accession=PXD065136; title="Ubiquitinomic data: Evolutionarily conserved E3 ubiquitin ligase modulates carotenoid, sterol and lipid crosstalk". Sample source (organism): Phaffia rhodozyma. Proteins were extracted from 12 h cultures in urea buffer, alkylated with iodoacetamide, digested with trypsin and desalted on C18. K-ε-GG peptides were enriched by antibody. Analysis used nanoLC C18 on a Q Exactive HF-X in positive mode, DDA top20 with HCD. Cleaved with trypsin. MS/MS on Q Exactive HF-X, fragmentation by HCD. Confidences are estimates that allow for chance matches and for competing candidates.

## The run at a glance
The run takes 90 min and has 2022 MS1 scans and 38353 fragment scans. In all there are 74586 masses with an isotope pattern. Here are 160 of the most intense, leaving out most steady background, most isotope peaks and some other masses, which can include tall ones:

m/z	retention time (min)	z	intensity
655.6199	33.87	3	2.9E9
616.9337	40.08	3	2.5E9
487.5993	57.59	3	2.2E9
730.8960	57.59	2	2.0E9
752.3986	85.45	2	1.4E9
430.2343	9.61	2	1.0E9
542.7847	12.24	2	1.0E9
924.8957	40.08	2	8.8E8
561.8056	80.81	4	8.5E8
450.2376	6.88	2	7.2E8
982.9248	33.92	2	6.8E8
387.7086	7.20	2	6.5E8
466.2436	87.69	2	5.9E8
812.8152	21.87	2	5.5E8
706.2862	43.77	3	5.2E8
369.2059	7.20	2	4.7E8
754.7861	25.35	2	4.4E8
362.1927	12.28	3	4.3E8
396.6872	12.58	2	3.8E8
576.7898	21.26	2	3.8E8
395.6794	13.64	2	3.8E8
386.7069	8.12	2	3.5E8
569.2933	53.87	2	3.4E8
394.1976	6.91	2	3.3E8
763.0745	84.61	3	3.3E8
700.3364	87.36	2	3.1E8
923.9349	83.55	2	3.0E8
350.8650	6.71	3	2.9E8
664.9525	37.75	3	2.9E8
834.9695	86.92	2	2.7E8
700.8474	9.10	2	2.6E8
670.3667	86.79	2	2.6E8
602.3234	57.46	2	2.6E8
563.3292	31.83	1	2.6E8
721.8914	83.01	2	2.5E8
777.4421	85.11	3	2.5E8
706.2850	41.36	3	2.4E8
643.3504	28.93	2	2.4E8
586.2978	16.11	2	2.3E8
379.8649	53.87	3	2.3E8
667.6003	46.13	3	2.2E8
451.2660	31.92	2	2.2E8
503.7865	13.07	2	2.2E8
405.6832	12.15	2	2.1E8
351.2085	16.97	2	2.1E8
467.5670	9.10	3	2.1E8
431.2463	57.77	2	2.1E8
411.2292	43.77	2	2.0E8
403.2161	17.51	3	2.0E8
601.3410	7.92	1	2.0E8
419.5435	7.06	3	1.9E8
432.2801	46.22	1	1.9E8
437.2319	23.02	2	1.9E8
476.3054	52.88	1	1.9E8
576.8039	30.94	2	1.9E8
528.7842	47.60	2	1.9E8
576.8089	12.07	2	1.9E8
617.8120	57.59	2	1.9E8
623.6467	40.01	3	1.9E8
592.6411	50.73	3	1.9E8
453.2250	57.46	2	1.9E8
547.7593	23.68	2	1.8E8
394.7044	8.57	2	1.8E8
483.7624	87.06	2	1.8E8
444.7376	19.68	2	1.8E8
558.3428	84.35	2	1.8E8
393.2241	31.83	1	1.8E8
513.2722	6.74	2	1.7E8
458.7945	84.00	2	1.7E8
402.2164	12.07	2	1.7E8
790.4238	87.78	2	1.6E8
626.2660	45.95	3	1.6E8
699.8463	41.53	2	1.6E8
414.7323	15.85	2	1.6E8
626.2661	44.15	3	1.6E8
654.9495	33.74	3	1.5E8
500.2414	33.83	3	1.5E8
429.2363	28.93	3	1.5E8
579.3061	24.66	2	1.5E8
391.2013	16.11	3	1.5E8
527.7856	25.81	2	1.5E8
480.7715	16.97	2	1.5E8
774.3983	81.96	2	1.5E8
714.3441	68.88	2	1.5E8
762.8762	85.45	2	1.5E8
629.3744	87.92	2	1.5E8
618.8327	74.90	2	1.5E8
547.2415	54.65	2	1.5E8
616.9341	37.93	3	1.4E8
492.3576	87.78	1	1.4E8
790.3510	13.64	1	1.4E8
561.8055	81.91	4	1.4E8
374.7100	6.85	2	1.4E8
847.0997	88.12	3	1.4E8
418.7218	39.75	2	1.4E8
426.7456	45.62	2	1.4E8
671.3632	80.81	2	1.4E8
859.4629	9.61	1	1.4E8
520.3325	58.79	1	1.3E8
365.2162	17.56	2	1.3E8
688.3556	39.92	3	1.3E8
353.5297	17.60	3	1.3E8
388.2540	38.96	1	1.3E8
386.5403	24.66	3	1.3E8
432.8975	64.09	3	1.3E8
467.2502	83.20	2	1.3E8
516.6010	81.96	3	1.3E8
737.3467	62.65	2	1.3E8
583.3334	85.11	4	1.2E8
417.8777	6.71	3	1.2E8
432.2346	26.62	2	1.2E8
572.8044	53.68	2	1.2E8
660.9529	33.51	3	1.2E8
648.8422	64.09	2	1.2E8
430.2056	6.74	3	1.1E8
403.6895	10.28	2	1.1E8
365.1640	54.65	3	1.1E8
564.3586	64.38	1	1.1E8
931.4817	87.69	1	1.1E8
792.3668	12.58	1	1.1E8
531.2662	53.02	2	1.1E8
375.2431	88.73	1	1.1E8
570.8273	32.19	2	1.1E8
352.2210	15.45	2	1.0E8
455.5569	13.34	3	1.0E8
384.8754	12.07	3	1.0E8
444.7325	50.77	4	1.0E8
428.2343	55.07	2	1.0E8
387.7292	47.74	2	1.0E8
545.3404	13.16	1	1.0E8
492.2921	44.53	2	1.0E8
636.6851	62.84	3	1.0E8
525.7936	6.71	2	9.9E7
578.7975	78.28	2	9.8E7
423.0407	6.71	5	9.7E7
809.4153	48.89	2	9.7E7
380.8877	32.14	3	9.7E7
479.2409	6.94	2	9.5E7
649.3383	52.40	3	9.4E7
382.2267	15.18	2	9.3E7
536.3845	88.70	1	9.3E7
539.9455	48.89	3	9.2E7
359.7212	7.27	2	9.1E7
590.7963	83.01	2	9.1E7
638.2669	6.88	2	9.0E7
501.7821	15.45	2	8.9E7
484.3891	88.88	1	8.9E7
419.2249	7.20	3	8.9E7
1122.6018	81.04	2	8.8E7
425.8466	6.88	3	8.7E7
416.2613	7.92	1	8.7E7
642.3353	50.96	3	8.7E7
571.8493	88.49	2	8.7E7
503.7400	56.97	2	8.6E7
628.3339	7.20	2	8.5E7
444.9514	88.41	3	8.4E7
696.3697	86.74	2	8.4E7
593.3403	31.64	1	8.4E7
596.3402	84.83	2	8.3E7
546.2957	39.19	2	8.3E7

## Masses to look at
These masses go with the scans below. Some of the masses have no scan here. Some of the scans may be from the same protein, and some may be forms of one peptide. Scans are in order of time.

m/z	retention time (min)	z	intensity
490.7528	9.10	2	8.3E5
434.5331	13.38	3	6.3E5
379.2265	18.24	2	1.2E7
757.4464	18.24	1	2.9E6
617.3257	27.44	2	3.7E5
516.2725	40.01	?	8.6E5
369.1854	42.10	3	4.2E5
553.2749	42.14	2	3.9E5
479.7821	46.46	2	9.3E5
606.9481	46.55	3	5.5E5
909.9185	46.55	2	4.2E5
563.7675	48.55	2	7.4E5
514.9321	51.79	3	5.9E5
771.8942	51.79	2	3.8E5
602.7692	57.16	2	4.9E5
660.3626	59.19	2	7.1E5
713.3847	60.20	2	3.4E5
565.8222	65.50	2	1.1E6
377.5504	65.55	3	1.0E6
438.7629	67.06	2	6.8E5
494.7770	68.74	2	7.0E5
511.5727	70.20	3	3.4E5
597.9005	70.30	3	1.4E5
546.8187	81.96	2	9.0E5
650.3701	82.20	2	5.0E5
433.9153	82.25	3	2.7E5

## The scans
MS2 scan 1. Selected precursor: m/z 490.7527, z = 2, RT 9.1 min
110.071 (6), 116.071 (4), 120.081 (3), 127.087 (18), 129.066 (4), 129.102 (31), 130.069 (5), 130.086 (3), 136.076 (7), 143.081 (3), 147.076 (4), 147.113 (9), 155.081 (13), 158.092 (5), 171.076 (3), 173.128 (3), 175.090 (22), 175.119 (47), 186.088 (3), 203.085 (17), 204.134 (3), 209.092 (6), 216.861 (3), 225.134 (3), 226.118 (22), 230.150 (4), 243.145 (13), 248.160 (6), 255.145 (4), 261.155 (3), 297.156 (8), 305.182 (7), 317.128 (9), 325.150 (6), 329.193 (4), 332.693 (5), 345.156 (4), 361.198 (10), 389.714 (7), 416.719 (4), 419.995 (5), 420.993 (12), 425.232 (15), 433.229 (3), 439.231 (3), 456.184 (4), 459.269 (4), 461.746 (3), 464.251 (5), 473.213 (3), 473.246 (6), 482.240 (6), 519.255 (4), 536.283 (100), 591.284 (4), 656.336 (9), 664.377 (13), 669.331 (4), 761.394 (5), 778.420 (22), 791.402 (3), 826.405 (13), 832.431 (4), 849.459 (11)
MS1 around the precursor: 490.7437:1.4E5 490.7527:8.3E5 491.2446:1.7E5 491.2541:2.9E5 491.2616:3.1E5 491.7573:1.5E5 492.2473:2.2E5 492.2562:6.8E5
Candidates:
1. MANKPYTR [99%]
Protein: Catalase (A0A0F7SYD4, Phaffia rhodozyma)
Marked peaks: 175.119: y1; 439.231: y3; 536.283: y4; 664.377: y5; 332.693: y5²⁺; 778.420: y6; 389.714: y6²⁺; 849.459: y7; 425.232: y7²⁺; 203.085: b2; 317.128: b3; 158.092: y1-NH3; 519.255: y4-NH3; 761.394: y6-NH3; 832.431: y7-NH3; 416.719: y7-NH3²⁺; 175.090: a2; 482.240: prec-NH3²⁺; 186.088: int AN; 243.145: int NK; 136.076: Imm-Y

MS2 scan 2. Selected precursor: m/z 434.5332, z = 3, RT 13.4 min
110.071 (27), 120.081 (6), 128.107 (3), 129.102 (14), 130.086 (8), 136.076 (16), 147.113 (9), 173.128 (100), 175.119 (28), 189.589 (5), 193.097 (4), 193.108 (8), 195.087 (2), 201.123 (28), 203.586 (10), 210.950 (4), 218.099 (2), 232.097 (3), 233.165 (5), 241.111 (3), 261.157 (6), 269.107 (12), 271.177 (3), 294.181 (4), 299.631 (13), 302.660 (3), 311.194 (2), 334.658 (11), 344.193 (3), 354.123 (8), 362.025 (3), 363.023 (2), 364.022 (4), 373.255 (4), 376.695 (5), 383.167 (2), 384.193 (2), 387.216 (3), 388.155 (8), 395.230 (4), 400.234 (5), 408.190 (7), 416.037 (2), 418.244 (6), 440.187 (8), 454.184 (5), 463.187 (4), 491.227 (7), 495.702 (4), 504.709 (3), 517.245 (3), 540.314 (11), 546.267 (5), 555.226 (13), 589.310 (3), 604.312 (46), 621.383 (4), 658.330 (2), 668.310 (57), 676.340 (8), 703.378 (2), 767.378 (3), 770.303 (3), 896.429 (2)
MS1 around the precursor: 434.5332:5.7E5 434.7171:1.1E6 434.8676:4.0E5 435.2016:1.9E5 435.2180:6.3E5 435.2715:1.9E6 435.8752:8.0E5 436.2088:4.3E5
Candidates:
1. HMHGYSGHTFK [99%]
Protein: Catalase (A0A0F7SYD4, Phaffia rhodozyma)
Marked peaks: 147.113: y1; 294.181: y2; 395.230: y3; 589.310: y5; 676.340: y6; 896.429: y8; 517.245: y9²⁺; 269.107: b2; 203.586: b3²⁺; 463.187: b4; 232.097: b4²⁺; 770.303: b7; 454.184: b8²⁺; 504.709: b9²⁺; 129.102: y1-H2O; 130.086: y1-NH3; 658.330: y6-H2O; 388.155: b3-H2O; 495.702: b9-H2O²⁺; 241.111: a2; 383.167: int SGHT; 110.071: Imm-H; 120.081: Imm-F; 136.076: Imm-Y
Likely also present: TVLM[Oxidation]M[Oxidation]GGK [z=2] - 201.123: b2; 261.157: y3; 408.190: y4; 555.226: y5; 668.310: y6; 767.378: y7

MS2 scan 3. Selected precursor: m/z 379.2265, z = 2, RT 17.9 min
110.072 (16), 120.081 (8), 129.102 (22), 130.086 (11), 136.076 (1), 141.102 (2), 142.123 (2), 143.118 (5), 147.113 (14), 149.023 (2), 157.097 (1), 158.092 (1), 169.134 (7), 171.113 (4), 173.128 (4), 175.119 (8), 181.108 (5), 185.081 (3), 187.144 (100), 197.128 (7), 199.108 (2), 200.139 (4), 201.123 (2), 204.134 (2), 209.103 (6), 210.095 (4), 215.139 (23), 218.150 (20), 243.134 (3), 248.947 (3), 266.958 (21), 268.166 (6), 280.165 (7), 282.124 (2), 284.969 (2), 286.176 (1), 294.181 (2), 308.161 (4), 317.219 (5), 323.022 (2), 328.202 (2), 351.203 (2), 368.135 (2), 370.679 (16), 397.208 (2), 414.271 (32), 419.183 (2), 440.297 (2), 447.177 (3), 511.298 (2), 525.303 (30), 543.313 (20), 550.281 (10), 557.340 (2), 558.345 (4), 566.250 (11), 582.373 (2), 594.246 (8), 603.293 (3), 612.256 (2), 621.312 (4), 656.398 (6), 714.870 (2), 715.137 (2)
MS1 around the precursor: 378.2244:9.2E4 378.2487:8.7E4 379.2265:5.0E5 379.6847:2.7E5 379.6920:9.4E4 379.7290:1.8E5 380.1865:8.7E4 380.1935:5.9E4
Candidates:
1. TLEPVAK [98%]
Protein: Protein disulfide-isomerase (A0A0F7SSP2, Phaffia rhodozyma)
Marked peaks: 147.113: y1; 218.150: y2; 317.219: y3; 414.271: y4; 543.313: y5; 656.398: y6; 215.139: b2; 129.102: y1-H2O; 130.086: y1-NH3; 200.139: y2-H2O; 201.123: y2-NH3; 525.303: y5-H2O; 197.128: b2-H2O; 187.144: a2; 143.118: int VA-CO; 171.113: int VA; 243.134: int LE; 268.166: int PVA; 397.208: int EPVA

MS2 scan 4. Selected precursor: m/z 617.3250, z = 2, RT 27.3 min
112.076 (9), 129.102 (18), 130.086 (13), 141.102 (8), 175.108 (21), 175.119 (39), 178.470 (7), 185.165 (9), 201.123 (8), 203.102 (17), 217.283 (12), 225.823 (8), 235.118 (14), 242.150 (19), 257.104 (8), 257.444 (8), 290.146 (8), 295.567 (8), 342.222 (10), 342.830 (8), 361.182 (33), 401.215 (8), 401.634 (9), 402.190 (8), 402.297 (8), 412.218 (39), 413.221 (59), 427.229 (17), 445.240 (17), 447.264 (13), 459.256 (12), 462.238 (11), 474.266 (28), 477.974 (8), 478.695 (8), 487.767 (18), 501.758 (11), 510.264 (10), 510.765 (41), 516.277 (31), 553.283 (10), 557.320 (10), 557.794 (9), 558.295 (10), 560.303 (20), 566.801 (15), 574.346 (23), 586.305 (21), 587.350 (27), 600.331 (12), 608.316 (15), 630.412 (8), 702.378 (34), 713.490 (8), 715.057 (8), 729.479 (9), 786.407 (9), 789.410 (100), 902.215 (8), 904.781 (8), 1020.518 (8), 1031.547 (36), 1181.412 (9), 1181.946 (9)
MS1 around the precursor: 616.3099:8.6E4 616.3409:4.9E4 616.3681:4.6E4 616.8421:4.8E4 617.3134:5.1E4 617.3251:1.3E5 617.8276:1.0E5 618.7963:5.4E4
Candidates:
1. TTK[GG]SDIIADR [99%]
Protein: Pleiotropic drug resistance proteins (PDR1-15), ABC superfamily (A0A0F7SH15, Phaffia rhodozyma)
Marked peaks: 175.119: y1; 290.146: y2; 361.182: y3; 474.266: y4; 587.350: y5; 702.378: y6; 789.410: y7; 1031.547: y8; 516.277: y8²⁺; 566.801: y9²⁺; 203.102: b2; 445.240: b3; 557.794: y9-H2O²⁺; 427.229: b3-H2O; 175.108: a2; 608.316: prec-H2O²⁺; 558.295: y9-H2O²⁺ M+1

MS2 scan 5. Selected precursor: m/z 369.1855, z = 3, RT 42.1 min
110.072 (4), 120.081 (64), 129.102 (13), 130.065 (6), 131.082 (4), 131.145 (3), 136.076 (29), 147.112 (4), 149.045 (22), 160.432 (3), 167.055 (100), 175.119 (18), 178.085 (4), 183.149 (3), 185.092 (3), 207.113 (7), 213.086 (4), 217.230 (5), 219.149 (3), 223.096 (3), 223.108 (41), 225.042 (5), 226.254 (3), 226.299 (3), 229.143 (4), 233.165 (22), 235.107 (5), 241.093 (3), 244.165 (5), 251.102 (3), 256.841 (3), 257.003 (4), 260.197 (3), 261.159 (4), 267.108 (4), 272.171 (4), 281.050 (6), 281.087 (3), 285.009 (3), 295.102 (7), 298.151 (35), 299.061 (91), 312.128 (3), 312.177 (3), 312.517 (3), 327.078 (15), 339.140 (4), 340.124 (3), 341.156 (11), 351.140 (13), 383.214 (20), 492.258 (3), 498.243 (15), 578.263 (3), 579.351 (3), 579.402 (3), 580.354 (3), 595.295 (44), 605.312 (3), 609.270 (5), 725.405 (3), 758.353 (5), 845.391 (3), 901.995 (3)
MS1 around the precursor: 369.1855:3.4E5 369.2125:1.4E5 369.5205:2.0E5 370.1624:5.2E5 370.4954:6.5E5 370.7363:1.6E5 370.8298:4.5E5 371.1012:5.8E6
Candidates:
1. LFSYPDAHR [99%]
Protein: Catalase (A0A0F7SYD4, Phaffia rhodozyma)
Marked peaks: 175.119: y1; 312.177: y2; 383.214: y3; 498.243: y4; 595.295: y5; 298.151: y5²⁺; 758.353: y6; 845.391: y7; 261.159: b2; 578.263: y5-NH3; 233.165: a2; 110.072: Imm-H; 120.081: Imm-F; 136.076: Imm-Y

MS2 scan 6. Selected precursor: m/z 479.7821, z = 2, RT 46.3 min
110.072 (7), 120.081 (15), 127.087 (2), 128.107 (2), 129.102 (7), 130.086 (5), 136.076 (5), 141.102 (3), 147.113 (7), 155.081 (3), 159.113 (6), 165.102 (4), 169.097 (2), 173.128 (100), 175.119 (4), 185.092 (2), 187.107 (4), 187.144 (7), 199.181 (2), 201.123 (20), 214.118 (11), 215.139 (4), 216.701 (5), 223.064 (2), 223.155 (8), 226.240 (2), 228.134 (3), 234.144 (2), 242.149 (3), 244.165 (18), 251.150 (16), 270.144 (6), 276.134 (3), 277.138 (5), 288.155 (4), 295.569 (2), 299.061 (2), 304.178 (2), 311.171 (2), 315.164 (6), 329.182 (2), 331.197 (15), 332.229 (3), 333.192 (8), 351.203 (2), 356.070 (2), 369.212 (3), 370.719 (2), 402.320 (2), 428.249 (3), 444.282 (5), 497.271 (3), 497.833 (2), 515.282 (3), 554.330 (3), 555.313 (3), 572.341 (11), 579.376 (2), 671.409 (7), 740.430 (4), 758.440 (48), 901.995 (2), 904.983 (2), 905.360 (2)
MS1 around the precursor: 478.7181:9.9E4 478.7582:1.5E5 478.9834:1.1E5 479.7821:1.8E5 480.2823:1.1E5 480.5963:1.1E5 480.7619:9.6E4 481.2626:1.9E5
Candidates:
1. SLSVQLSPK [99%]
Protein: DNA polymerase epsilon subunit B (A0A0F7SP66, Phaffia rhodozyma)
Marked peaks: 147.113: y1; 244.165: y2; 331.197: y3; 444.282: y4; 572.341: y5; 671.409: y6; 758.440: y7; 201.123: b2; 288.155: b3; 515.282: b5; 129.102: y1-H2O; 130.086: y1-NH3; 554.330: y5-H2O; 555.313: y5-NH3; 740.430: y7-H2O; 370.719: y7-H2O²⁺; 270.144: b3-H2O; 369.212: b4-H2O; 497.271: b5-H2O; 173.128: a2; 159.113: int SV-CO; 169.097: int SV-H2O; 185.092: int SP; 187.107: int SV; 228.134: int VQ; 242.149: int QL; 311.171: int QLS-H2O; 315.164: int SVQ; 329.182: int QLS; 428.249: int LSVQ

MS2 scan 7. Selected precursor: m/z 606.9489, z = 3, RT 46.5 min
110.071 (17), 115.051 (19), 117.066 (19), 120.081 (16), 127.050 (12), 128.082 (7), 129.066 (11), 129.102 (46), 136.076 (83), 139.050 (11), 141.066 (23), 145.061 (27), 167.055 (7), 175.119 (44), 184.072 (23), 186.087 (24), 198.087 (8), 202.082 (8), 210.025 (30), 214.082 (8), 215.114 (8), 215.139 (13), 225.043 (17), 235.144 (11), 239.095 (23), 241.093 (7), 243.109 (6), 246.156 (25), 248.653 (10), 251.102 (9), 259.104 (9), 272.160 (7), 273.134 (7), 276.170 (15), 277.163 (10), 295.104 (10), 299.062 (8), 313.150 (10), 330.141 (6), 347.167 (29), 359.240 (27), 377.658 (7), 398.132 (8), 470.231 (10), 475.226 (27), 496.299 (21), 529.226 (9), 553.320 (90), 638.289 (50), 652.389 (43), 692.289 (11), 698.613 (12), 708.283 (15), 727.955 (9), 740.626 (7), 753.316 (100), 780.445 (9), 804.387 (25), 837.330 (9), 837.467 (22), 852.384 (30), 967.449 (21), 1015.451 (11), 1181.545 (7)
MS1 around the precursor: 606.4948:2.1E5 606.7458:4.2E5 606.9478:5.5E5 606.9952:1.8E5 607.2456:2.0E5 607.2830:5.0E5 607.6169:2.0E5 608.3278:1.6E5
Candidates:
1. FKPAGSSEYVDYQGDR [99%]
Protein: Protein disulfide-isomerase (A0A0F7SSP2, Phaffia rhodozyma)
Marked peaks: 175.119: y1; 347.167: y3; 475.226: y4; 638.289: y5; 753.316: y6; 852.384: y7; 1015.451: y8; 276.170: b2; 804.387: b8; 967.449: b9; 1181.545: b11; 330.141: y3-NH3; 313.150: int PAGS; 529.226: int PAGSSE; 120.081: Imm-F; 136.076: Imm-Y

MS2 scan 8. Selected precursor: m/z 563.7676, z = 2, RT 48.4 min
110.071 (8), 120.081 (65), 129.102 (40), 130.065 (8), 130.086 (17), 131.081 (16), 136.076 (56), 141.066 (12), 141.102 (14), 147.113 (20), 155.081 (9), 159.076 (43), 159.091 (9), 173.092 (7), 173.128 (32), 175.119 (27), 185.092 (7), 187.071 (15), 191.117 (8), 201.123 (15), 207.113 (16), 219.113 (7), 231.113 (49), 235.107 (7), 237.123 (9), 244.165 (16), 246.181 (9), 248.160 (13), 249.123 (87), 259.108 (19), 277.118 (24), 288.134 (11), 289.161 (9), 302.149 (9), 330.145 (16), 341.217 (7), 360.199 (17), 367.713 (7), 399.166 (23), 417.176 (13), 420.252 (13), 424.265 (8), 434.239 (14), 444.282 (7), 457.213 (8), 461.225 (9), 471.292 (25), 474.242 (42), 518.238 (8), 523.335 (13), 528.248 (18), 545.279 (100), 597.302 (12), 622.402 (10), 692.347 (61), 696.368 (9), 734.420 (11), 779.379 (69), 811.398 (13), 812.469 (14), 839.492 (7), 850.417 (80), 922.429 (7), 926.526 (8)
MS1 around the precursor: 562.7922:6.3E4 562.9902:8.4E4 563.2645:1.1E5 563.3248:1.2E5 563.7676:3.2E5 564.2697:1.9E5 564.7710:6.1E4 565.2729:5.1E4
Candidates:
1. EFASFANANR [99%]
Protein: Protein disulfide-isomerase (A0A0F7SSP2, Phaffia rhodozyma)
Marked peaks: 175.119: y1; 289.161: y2; 360.199: y3; 474.242: y4; 545.279: y5; 692.347: y6; 779.379: y7; 850.417: y8; 277.118: b2; 457.213: y4-NH3; 528.248: y5-NH3; 259.108: b2-H2O; 330.145: b3-H2O; 417.176: b4-H2O; 249.123: a2; 131.081: int AS-CO; 141.066: int AS-H2O; 159.076: int AS; 191.117: int FA-CO; 207.113: int SF-CO; 219.113: int FA; 235.107: int SF; 120.081: Imm-F

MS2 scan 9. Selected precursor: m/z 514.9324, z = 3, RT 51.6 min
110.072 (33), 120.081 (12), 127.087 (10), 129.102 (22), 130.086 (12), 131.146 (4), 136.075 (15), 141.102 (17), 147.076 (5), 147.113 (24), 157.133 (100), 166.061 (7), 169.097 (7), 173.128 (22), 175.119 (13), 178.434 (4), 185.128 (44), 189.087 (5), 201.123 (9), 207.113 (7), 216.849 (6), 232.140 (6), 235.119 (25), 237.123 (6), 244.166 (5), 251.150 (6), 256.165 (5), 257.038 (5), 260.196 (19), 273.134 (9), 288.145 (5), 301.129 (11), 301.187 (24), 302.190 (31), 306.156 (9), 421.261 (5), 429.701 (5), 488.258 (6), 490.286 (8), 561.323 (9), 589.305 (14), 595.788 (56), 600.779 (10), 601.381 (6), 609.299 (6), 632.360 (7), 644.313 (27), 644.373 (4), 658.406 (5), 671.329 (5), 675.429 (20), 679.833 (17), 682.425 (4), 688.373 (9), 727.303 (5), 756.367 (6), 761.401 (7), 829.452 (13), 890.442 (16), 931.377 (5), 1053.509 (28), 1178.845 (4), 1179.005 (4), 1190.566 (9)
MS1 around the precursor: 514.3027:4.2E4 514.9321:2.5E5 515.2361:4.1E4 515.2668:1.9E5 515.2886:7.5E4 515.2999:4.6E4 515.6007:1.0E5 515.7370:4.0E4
Candidates:
1. ALAPHYEEAATELK [99%]
Protein: Protein disulfide-isomerase (A0A0F7SSP2, Phaffia rhodozyma)
Marked peaks: 147.113: y1; 260.196: y2; 561.323: y5; 632.360: y6; 761.401: y7; 890.442: y8; 1190.566: y10; 595.788: y10²⁺; 644.313: y11²⁺; 679.833: y12²⁺; 185.128: b2; 256.165: b3; 129.102: y1-H2O; 130.086: y1-NH3; 157.133: a2; 141.102: int AP-CO; 169.097: int AP; 235.119: int PH; 273.134: int HY-CO; 301.129: int HY; 306.156: int APH; 727.303: int PHYEEA; 110.072: Imm-H; 136.075: Imm-Y

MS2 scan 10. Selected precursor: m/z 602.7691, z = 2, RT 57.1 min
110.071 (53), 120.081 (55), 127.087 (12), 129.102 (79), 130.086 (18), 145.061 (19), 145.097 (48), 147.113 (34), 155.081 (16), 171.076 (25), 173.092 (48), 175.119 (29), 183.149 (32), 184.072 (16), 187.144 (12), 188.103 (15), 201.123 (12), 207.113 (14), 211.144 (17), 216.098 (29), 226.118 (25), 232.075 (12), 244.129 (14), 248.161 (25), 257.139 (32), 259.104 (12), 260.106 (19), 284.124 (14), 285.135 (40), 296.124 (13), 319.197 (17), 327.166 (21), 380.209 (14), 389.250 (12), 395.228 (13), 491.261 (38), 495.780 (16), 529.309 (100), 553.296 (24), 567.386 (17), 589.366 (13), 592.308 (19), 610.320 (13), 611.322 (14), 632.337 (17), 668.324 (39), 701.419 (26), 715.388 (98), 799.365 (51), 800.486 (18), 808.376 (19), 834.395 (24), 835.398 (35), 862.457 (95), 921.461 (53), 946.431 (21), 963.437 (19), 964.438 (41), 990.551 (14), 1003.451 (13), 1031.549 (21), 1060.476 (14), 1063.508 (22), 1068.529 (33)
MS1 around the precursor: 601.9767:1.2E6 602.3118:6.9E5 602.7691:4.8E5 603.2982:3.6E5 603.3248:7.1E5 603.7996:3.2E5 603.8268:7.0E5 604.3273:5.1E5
Candidates:
1. GSGGFMDYAATK [99%]
Protein: DNA polymerase epsilon subunit B (A0A0F7SP66, Phaffia rhodozyma)
Marked peaks: 147.113: y1; 248.161: y2; 319.197: y3; 553.296: y5; 668.324: y6; 799.365: y7; 946.431: y8; 1003.451: y9; 1060.476: y10; 145.061: b2; 259.104: b4; 129.102: y1-H2O; 130.086: y1-NH3; 184.072: b3-H2O; 120.081: Imm-F
Likely also present: TAAC[Carbamidomethyl]VVLQDVK [z=2] - 173.092: b2; 244.129: b3; 701.419: y6; 800.486: y7; 1031.549: y9

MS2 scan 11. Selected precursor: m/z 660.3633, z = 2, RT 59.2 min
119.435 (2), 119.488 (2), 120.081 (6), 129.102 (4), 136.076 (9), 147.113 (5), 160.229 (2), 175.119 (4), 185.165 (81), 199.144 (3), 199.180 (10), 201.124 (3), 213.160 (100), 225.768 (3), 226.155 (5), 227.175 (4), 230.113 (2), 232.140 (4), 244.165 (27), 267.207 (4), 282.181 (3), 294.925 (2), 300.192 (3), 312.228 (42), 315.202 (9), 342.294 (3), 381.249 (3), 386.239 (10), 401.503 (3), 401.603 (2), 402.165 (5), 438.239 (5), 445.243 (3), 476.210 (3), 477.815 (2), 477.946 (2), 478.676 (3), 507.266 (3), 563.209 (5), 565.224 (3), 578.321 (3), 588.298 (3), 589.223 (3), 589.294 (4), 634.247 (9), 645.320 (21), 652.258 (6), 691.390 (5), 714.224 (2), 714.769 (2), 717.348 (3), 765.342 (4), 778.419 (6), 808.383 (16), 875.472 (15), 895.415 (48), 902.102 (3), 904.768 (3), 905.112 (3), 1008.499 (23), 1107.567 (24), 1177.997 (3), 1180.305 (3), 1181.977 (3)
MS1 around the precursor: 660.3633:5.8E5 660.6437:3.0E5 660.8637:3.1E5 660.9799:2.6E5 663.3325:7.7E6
Candidates:
1. IVVISYGSDAAPK [99%]
Protein: Protein disulfide-isomerase (A0A0F7SSP2, Phaffia rhodozyma)
Marked peaks: 147.113: y1; 244.165: y2; 315.202: y3; 386.239: y4; 588.298: y6; 645.320: y7; 808.383: y8; 895.415: y9; 1008.499: y10; 1107.567: y11; 213.160: b2; 312.228: b3; 129.102: y1-H2O; 226.155: y2-H2O; 185.165: a2; 199.144: int VV; 201.124: int IS; 282.181: int VIS-H2O; 300.192: int VIS; 136.076: Imm-Y

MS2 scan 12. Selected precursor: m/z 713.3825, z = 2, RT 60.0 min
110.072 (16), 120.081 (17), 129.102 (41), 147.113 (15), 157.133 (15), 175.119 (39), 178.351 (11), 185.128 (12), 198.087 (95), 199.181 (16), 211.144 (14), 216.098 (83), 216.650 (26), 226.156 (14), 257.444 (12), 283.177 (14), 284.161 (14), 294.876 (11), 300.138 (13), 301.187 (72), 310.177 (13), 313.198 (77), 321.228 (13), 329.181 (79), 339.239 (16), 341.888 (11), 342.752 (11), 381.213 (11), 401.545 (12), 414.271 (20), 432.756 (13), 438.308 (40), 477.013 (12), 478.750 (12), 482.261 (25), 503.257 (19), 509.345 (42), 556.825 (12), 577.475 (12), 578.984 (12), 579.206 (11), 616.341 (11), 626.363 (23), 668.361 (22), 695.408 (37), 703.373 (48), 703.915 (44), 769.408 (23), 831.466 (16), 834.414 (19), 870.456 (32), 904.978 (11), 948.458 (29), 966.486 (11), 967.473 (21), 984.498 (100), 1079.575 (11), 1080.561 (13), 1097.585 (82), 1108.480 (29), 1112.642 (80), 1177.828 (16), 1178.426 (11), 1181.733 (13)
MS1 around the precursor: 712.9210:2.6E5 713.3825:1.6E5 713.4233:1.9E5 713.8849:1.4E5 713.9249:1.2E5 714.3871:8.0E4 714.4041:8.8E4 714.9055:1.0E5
Candidates:
1. GSAIINTTSVTAYK [99%]
Protein: DNA polymerase epsilon subunit B (A0A0F7SP66, Phaffia rhodozyma)
Marked peaks: 147.113: y1; 310.177: y2; 381.213: y3; 482.261: y4; 668.361: y6; 769.408: y7; 870.456: y8; 984.498: y9; 1097.585: y10; 216.098: b3; 329.181: b4; 129.102: y1-H2O; 966.486: y9-H2O; 967.473: y9-NH3; 1079.575: y10-H2O; 1080.561: y10-NH3; 198.087: b3-H2O; 301.187: a4
Likely also present: MSVC[Carbamidomethyl]NMSIEAGAR [z=2] - 175.119: y1; 503.257: y5; 616.341: y6; 703.373: y7; 834.414: y8; 948.458: y9; 1108.480: y10

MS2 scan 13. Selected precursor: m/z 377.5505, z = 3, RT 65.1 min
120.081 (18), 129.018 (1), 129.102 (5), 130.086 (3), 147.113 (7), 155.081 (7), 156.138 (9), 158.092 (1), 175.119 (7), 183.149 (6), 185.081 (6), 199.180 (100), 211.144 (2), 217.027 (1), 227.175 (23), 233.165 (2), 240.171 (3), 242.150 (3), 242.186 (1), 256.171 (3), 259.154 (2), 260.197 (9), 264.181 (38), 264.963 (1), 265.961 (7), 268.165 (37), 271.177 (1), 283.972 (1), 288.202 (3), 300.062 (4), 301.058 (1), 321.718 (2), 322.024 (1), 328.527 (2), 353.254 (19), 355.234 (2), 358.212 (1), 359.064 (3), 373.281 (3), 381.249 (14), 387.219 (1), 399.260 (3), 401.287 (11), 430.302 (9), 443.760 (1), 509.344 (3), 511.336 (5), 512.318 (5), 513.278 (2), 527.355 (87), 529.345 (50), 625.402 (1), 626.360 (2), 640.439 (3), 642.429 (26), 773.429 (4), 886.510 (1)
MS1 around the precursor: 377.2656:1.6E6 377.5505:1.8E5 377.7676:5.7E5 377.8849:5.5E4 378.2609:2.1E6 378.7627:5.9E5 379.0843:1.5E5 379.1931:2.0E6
Candidates:
1. FPIFIHTQK [90%]
Protein: Catalase (A0A0F7SYD4, Phaffia rhodozyma)
Marked peaks: 147.113: y1; 513.278: y4; 626.360: y5; 773.429: y6; 387.219: y6²⁺; 886.510: y7; 443.760: y7²⁺; 328.527: y8³⁺; 358.212: b3; 129.102: y1-H2O; 130.086: y1-NH3; 120.081: Imm-F

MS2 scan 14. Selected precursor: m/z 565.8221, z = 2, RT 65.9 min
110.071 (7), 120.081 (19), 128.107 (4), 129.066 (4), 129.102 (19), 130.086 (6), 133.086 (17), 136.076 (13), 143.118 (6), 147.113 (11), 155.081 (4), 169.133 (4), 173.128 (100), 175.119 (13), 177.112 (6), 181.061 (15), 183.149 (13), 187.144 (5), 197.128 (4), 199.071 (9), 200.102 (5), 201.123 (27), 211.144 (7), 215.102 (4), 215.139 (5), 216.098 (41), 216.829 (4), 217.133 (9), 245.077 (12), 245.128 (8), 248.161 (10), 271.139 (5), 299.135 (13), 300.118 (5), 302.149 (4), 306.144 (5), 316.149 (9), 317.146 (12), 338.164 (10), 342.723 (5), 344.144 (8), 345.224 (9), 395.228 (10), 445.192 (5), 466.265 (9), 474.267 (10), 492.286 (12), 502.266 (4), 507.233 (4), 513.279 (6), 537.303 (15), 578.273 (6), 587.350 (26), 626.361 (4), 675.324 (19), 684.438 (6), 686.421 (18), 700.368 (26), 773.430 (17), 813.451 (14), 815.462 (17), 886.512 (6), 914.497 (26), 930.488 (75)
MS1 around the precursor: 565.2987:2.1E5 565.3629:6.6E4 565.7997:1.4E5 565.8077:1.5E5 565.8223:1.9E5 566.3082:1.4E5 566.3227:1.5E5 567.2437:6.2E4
The same neutral mass as scan 13, in a different charge state. The peaks in common include scan 13's y1, y4, y5, y6 and y7.
Candidates:
1. FPIFIHTQK [90%]
Protein: Catalase (A0A0F7SYD4, Phaffia rhodozyma)
Marked peaks: 147.113: y1; 513.279: y4; 626.361: y5; 773.430: y6; 886.512: y7; 492.286: y8²⁺; 245.128: b2; 129.102: y1-H2O; 130.086: y1-NH3; 217.133: a2; 110.071: Imm-H; 120.081: Imm-F
Likely also present: TVDEVIEAVR [z=2] - 175.119: y1; 201.123: b2; 316.149: b3; 345.224: y3; 445.192: b4; 474.267: y4; 587.350: y5; 686.421: y6; 815.462: y7; 930.488: y8

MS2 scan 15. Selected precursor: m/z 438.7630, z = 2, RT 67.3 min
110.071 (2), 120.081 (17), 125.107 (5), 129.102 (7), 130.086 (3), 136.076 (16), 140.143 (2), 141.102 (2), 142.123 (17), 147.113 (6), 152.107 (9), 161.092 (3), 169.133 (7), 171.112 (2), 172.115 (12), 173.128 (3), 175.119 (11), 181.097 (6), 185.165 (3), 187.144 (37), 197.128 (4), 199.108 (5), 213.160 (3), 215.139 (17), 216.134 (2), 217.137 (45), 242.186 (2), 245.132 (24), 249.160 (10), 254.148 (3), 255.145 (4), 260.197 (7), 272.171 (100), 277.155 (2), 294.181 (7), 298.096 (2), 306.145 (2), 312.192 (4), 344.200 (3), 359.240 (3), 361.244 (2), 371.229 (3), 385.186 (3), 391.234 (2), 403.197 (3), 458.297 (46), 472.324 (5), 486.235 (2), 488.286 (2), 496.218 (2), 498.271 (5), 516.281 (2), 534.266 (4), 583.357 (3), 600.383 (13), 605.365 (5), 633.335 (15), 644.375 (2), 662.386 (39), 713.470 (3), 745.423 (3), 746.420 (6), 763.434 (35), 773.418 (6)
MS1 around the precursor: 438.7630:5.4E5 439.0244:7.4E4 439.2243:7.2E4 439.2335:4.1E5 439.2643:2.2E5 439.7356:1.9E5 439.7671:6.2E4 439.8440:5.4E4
Candidates:
1. LTGFPTLK [99%]
Protein: Protein disulfide-isomerase (A0A0F7SSP2, Phaffia rhodozyma)
Marked peaks: 147.113: y1; 260.197: y2; 361.244: y3; 458.297: y4; 605.365: y5; 662.386: y6; 763.434: y7; 215.139: b2; 516.281: b5; 129.102: y1-H2O; 130.086: y1-NH3; 242.186: y2-H2O; 294.181: y5-H2O²⁺; 644.375: y6-H2O; 745.423: y7-H2O; 197.128: b2-H2O; 254.148: b3-H2O; 498.271: b5-H2O; 187.144: a2; 488.286: a5; 306.145: int TGF; 312.192: int PTL; 403.197: int TGFP; 120.081: Imm-F
Likely also present: MLVFDPR [z=2] - 175.119: y1; 245.132: b2; 272.171: y2; 344.200: b3; 534.266: y4; 633.335: y5; 746.420: y6

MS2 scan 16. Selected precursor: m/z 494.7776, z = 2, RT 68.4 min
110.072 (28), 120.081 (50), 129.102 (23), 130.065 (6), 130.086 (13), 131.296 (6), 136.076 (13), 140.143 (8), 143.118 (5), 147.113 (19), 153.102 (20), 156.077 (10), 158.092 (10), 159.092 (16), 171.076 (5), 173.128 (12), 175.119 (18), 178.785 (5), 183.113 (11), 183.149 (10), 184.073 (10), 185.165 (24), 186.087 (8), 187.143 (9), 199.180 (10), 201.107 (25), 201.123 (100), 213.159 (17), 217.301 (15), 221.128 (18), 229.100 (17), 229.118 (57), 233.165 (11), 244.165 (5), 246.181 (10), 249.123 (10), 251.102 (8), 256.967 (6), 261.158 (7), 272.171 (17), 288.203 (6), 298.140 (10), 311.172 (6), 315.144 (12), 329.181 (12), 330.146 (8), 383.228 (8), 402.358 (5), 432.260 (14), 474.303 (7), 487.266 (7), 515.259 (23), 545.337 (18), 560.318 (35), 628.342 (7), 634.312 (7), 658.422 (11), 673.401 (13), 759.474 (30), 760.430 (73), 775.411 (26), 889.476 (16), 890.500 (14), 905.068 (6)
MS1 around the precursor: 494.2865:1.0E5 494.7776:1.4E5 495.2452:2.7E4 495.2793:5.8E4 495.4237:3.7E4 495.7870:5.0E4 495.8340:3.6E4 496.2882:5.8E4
Candidates:
1. VESLGAWVK [99%]
Protein: Protein disulfide-isomerase (A0A0F7SSP2, Phaffia rhodozyma)
Marked peaks: 147.113: y1; 246.181: y2; 432.260: y3; 560.318: y5; 673.401: y6; 760.430: y7; 889.476: y8; 229.118: b2; 129.102: y1-H2O; 130.086: y1-NH3; 298.140: b3-H2O; 201.123: a2; 315.144: int GAW; 329.181: int SLGA; 159.092: Imm-W

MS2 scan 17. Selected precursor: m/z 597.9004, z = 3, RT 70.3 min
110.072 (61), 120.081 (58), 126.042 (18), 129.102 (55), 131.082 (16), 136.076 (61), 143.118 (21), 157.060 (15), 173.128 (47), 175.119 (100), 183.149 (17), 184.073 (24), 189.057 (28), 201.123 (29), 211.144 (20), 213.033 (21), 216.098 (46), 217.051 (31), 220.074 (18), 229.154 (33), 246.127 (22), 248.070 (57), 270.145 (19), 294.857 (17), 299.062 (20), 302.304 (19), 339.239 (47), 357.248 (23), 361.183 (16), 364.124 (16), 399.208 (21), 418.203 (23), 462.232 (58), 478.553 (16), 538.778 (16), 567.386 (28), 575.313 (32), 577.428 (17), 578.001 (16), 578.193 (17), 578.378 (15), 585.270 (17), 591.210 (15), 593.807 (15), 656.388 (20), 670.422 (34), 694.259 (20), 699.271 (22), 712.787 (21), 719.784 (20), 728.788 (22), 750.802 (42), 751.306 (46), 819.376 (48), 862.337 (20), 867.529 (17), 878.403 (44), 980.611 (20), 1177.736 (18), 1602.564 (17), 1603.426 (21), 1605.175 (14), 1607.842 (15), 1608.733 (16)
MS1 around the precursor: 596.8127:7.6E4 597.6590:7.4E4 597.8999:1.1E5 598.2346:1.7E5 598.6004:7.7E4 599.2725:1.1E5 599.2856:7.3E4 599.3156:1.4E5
Candidates: no peptide assigned

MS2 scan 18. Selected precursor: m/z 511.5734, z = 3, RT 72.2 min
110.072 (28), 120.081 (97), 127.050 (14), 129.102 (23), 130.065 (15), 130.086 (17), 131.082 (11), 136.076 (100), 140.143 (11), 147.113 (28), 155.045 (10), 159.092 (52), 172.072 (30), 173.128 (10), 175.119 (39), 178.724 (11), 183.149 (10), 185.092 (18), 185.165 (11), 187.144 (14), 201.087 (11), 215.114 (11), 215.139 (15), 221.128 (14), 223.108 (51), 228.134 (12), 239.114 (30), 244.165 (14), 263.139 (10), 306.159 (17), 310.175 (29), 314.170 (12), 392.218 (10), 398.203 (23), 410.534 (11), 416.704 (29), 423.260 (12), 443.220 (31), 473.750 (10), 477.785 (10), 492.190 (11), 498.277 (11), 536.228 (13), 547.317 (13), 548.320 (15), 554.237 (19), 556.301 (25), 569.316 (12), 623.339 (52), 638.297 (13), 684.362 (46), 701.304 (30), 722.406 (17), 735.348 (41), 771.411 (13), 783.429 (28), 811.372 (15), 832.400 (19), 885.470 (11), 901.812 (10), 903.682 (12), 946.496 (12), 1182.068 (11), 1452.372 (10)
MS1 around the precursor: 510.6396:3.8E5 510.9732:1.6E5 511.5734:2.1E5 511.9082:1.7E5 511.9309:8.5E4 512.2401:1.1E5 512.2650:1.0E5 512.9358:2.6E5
Candidates:
1. NGDWNYVQIHMR [99%]
Protein: Catalase (A0A0F7SYD4, Phaffia rhodozyma)
Marked peaks: 175.119: y1; 306.159: y2; 443.220: y3; 556.301: y4; 684.362: y5; 783.429: y6; 392.218: y6²⁺; 946.496: y7; 473.750: y7²⁺; 172.072: b2; 155.045: b2-NH3; 110.072: Imm-H; 136.076: Imm-Y; 159.092: Imm-W

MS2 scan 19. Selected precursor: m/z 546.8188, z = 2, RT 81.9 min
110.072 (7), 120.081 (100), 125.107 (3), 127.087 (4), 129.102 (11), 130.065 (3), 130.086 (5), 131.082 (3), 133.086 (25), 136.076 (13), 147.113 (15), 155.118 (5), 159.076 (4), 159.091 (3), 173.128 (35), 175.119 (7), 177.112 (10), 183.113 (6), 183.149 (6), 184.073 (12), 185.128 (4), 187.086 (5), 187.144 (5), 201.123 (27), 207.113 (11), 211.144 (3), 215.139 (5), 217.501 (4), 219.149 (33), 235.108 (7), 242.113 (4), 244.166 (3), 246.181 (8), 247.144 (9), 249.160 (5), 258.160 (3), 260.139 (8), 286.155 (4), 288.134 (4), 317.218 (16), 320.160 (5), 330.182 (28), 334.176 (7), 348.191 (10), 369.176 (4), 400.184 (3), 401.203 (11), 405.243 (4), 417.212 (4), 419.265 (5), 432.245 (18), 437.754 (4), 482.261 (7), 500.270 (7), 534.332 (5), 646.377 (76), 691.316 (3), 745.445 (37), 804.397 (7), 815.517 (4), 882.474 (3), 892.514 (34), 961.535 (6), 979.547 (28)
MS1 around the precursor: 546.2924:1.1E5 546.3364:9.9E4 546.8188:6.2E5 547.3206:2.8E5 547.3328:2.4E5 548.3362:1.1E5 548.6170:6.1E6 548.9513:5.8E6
Candidates:
1. LSFVTIDAVK [99%]
Protein: Protein disulfide-isomerase (A0A0F7SSP2, Phaffia rhodozyma)
Marked peaks: 147.113: y1; 246.181: y2; 317.218: y3; 432.245: y4; 646.377: y6; 745.445: y7; 892.514: y8; 979.547: y9; 201.123: b2; 348.191: b3; 129.102: y1-H2O; 130.086: y1-NH3; 437.754: y8-H2O²⁺; 961.535: y9-H2O; 183.113: b2-H2O; 330.182: b3-H2O; 173.128: a2; 187.144: int TI-CO; 207.113: int SF-CO; 215.139: int TI; 219.149: int FV-CO; 235.108: int SF; 247.144: int FV; 334.176: int SFV; 401.203: int TIDA; 120.081: Imm-F

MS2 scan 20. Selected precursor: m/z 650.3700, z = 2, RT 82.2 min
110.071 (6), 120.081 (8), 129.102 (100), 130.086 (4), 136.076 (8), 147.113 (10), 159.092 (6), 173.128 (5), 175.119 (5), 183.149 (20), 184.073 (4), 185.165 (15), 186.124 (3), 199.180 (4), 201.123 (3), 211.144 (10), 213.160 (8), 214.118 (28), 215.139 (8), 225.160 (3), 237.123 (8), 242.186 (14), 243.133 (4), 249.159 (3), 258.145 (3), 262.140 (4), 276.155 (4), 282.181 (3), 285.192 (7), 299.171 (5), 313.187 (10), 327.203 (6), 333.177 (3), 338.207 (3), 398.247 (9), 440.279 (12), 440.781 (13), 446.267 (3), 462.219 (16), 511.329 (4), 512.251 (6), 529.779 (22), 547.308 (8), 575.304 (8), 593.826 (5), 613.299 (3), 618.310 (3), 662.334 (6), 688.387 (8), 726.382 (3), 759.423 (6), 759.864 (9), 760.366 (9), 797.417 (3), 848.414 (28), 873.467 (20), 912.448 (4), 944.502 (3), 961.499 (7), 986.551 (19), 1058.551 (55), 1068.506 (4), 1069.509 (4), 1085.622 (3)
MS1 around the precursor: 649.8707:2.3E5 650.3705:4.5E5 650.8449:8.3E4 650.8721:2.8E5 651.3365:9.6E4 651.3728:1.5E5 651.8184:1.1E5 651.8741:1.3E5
Candidates:
1. LKPIWDTLADK [99%]
Protein: Protein disulfide-isomerase (A0A0F7SSP2, Phaffia rhodozyma)
Marked peaks: 147.113: y1; 262.140: y2; 333.177: y3; 547.308: y5; 662.334: y6; 848.414: y7; 961.499: y8; 1058.551: y9; 529.779: y9²⁺; 593.826: y10²⁺; 242.186: b2; 129.102: y1-H2O; 130.086: y1-NH3; 225.160: b2-NH3; 512.251: int PIWD; 613.299: int PIWDT; 726.382: int PIWDTL; 159.092: Imm-W

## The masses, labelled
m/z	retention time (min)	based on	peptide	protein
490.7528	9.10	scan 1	MANKPYTR	Catalase (A0A0F7SYD4)
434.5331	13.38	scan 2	HMHGYSGHTFK	Catalase (A0A0F7SYD4)
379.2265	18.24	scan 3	TLEPVAK	Protein disulfide-isomerase (A0A0F7SSP2)
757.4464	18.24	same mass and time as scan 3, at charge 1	TLEPVAK	Protein disulfide-isomerase (A0A0F7SSP2)
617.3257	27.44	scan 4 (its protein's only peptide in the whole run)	TTK[GG]SDIIADR	Pleiotropic drug resistance proteins (PDR1-15), ABC superfamily (A0A0F7SH15) (rests on one peptide)
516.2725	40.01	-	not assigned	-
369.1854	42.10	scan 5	LFSYPDAHR	Catalase (A0A0F7SYD4)
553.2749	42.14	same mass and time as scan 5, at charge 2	LFSYPDAHR	Catalase (A0A0F7SYD4)
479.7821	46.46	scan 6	SLSVQLSPK	DNA polymerase epsilon subunit B (A0A0F7SP66)
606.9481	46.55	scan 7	FKPAGSSEYVDYQGDR	Protein disulfide-isomerase (A0A0F7SSP2)
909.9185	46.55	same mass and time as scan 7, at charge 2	FKPAGSSEYVDYQGDR	Protein disulfide-isomerase (A0A0F7SSP2)
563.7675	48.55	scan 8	EFASFANANR	Protein disulfide-isomerase (A0A0F7SSP2)
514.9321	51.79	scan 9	ALAPHYEEAATELK	Protein disulfide-isomerase (A0A0F7SSP2)
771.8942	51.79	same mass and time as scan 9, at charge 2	ALAPHYEEAATELK	Protein disulfide-isomerase (A0A0F7SSP2)
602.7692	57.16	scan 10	GSGGFMDYAATK	DNA polymerase epsilon subunit B (A0A0F7SP66)
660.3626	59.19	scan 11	IVVISYGSDAAPK	Protein disulfide-isomerase (A0A0F7SSP2)
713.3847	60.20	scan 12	GSAIINTTSVTAYK	DNA polymerase epsilon subunit B (A0A0F7SP66)
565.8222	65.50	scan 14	FPIFIHTQK	Catalase (A0A0F7SYD4)
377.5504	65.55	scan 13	FPIFIHTQK	Catalase (A0A0F7SYD4)
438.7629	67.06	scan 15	LTGFPTLK	Protein disulfide-isomerase (A0A0F7SSP2)
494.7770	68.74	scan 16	VESLGAWVK	Protein disulfide-isomerase (A0A0F7SSP2)
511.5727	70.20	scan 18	NGDWNYVQIHMR	Catalase (A0A0F7SYD4)
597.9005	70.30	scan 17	not assigned	-
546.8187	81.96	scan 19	LSFVTIDAVK	Protein disulfide-isomerase (A0A0F7SSP2)
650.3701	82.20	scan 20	LKPIWDTLADK	Protein disulfide-isomerase (A0A0F7SSP2)
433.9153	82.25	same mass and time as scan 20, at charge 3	LKPIWDTLADK	Protein disulfide-isomerase (A0A0F7SSP2)

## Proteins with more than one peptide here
- Scans 1, 2, 5, 13, 14 and 18: 5 peptides of Catalase (A0A0F7SYD4, Phaffia rhodozyma). These scans cover residues 146-154, 196-206, 211-222, 340-348 and 397-404 of its 523 residues.
- Scans 3, 7, 8, 9, 11, 15, 16, 19 and 20: 9 peptides of Protein disulfide-isomerase (A0A0F7SSP2, Phaffia rhodozyma). These scans cover residues 57-70, 148-170, 214-222, 266-272, 278-287, 396-406 and 433-456 of its 509 residues.
- Scans 6, 10 and 12: 3 peptides of DNA polymerase epsilon subunit B (A0A0F7SP66, Phaffia rhodozyma). These scans cover residues 775-800 and 809-817 of its 893 residues.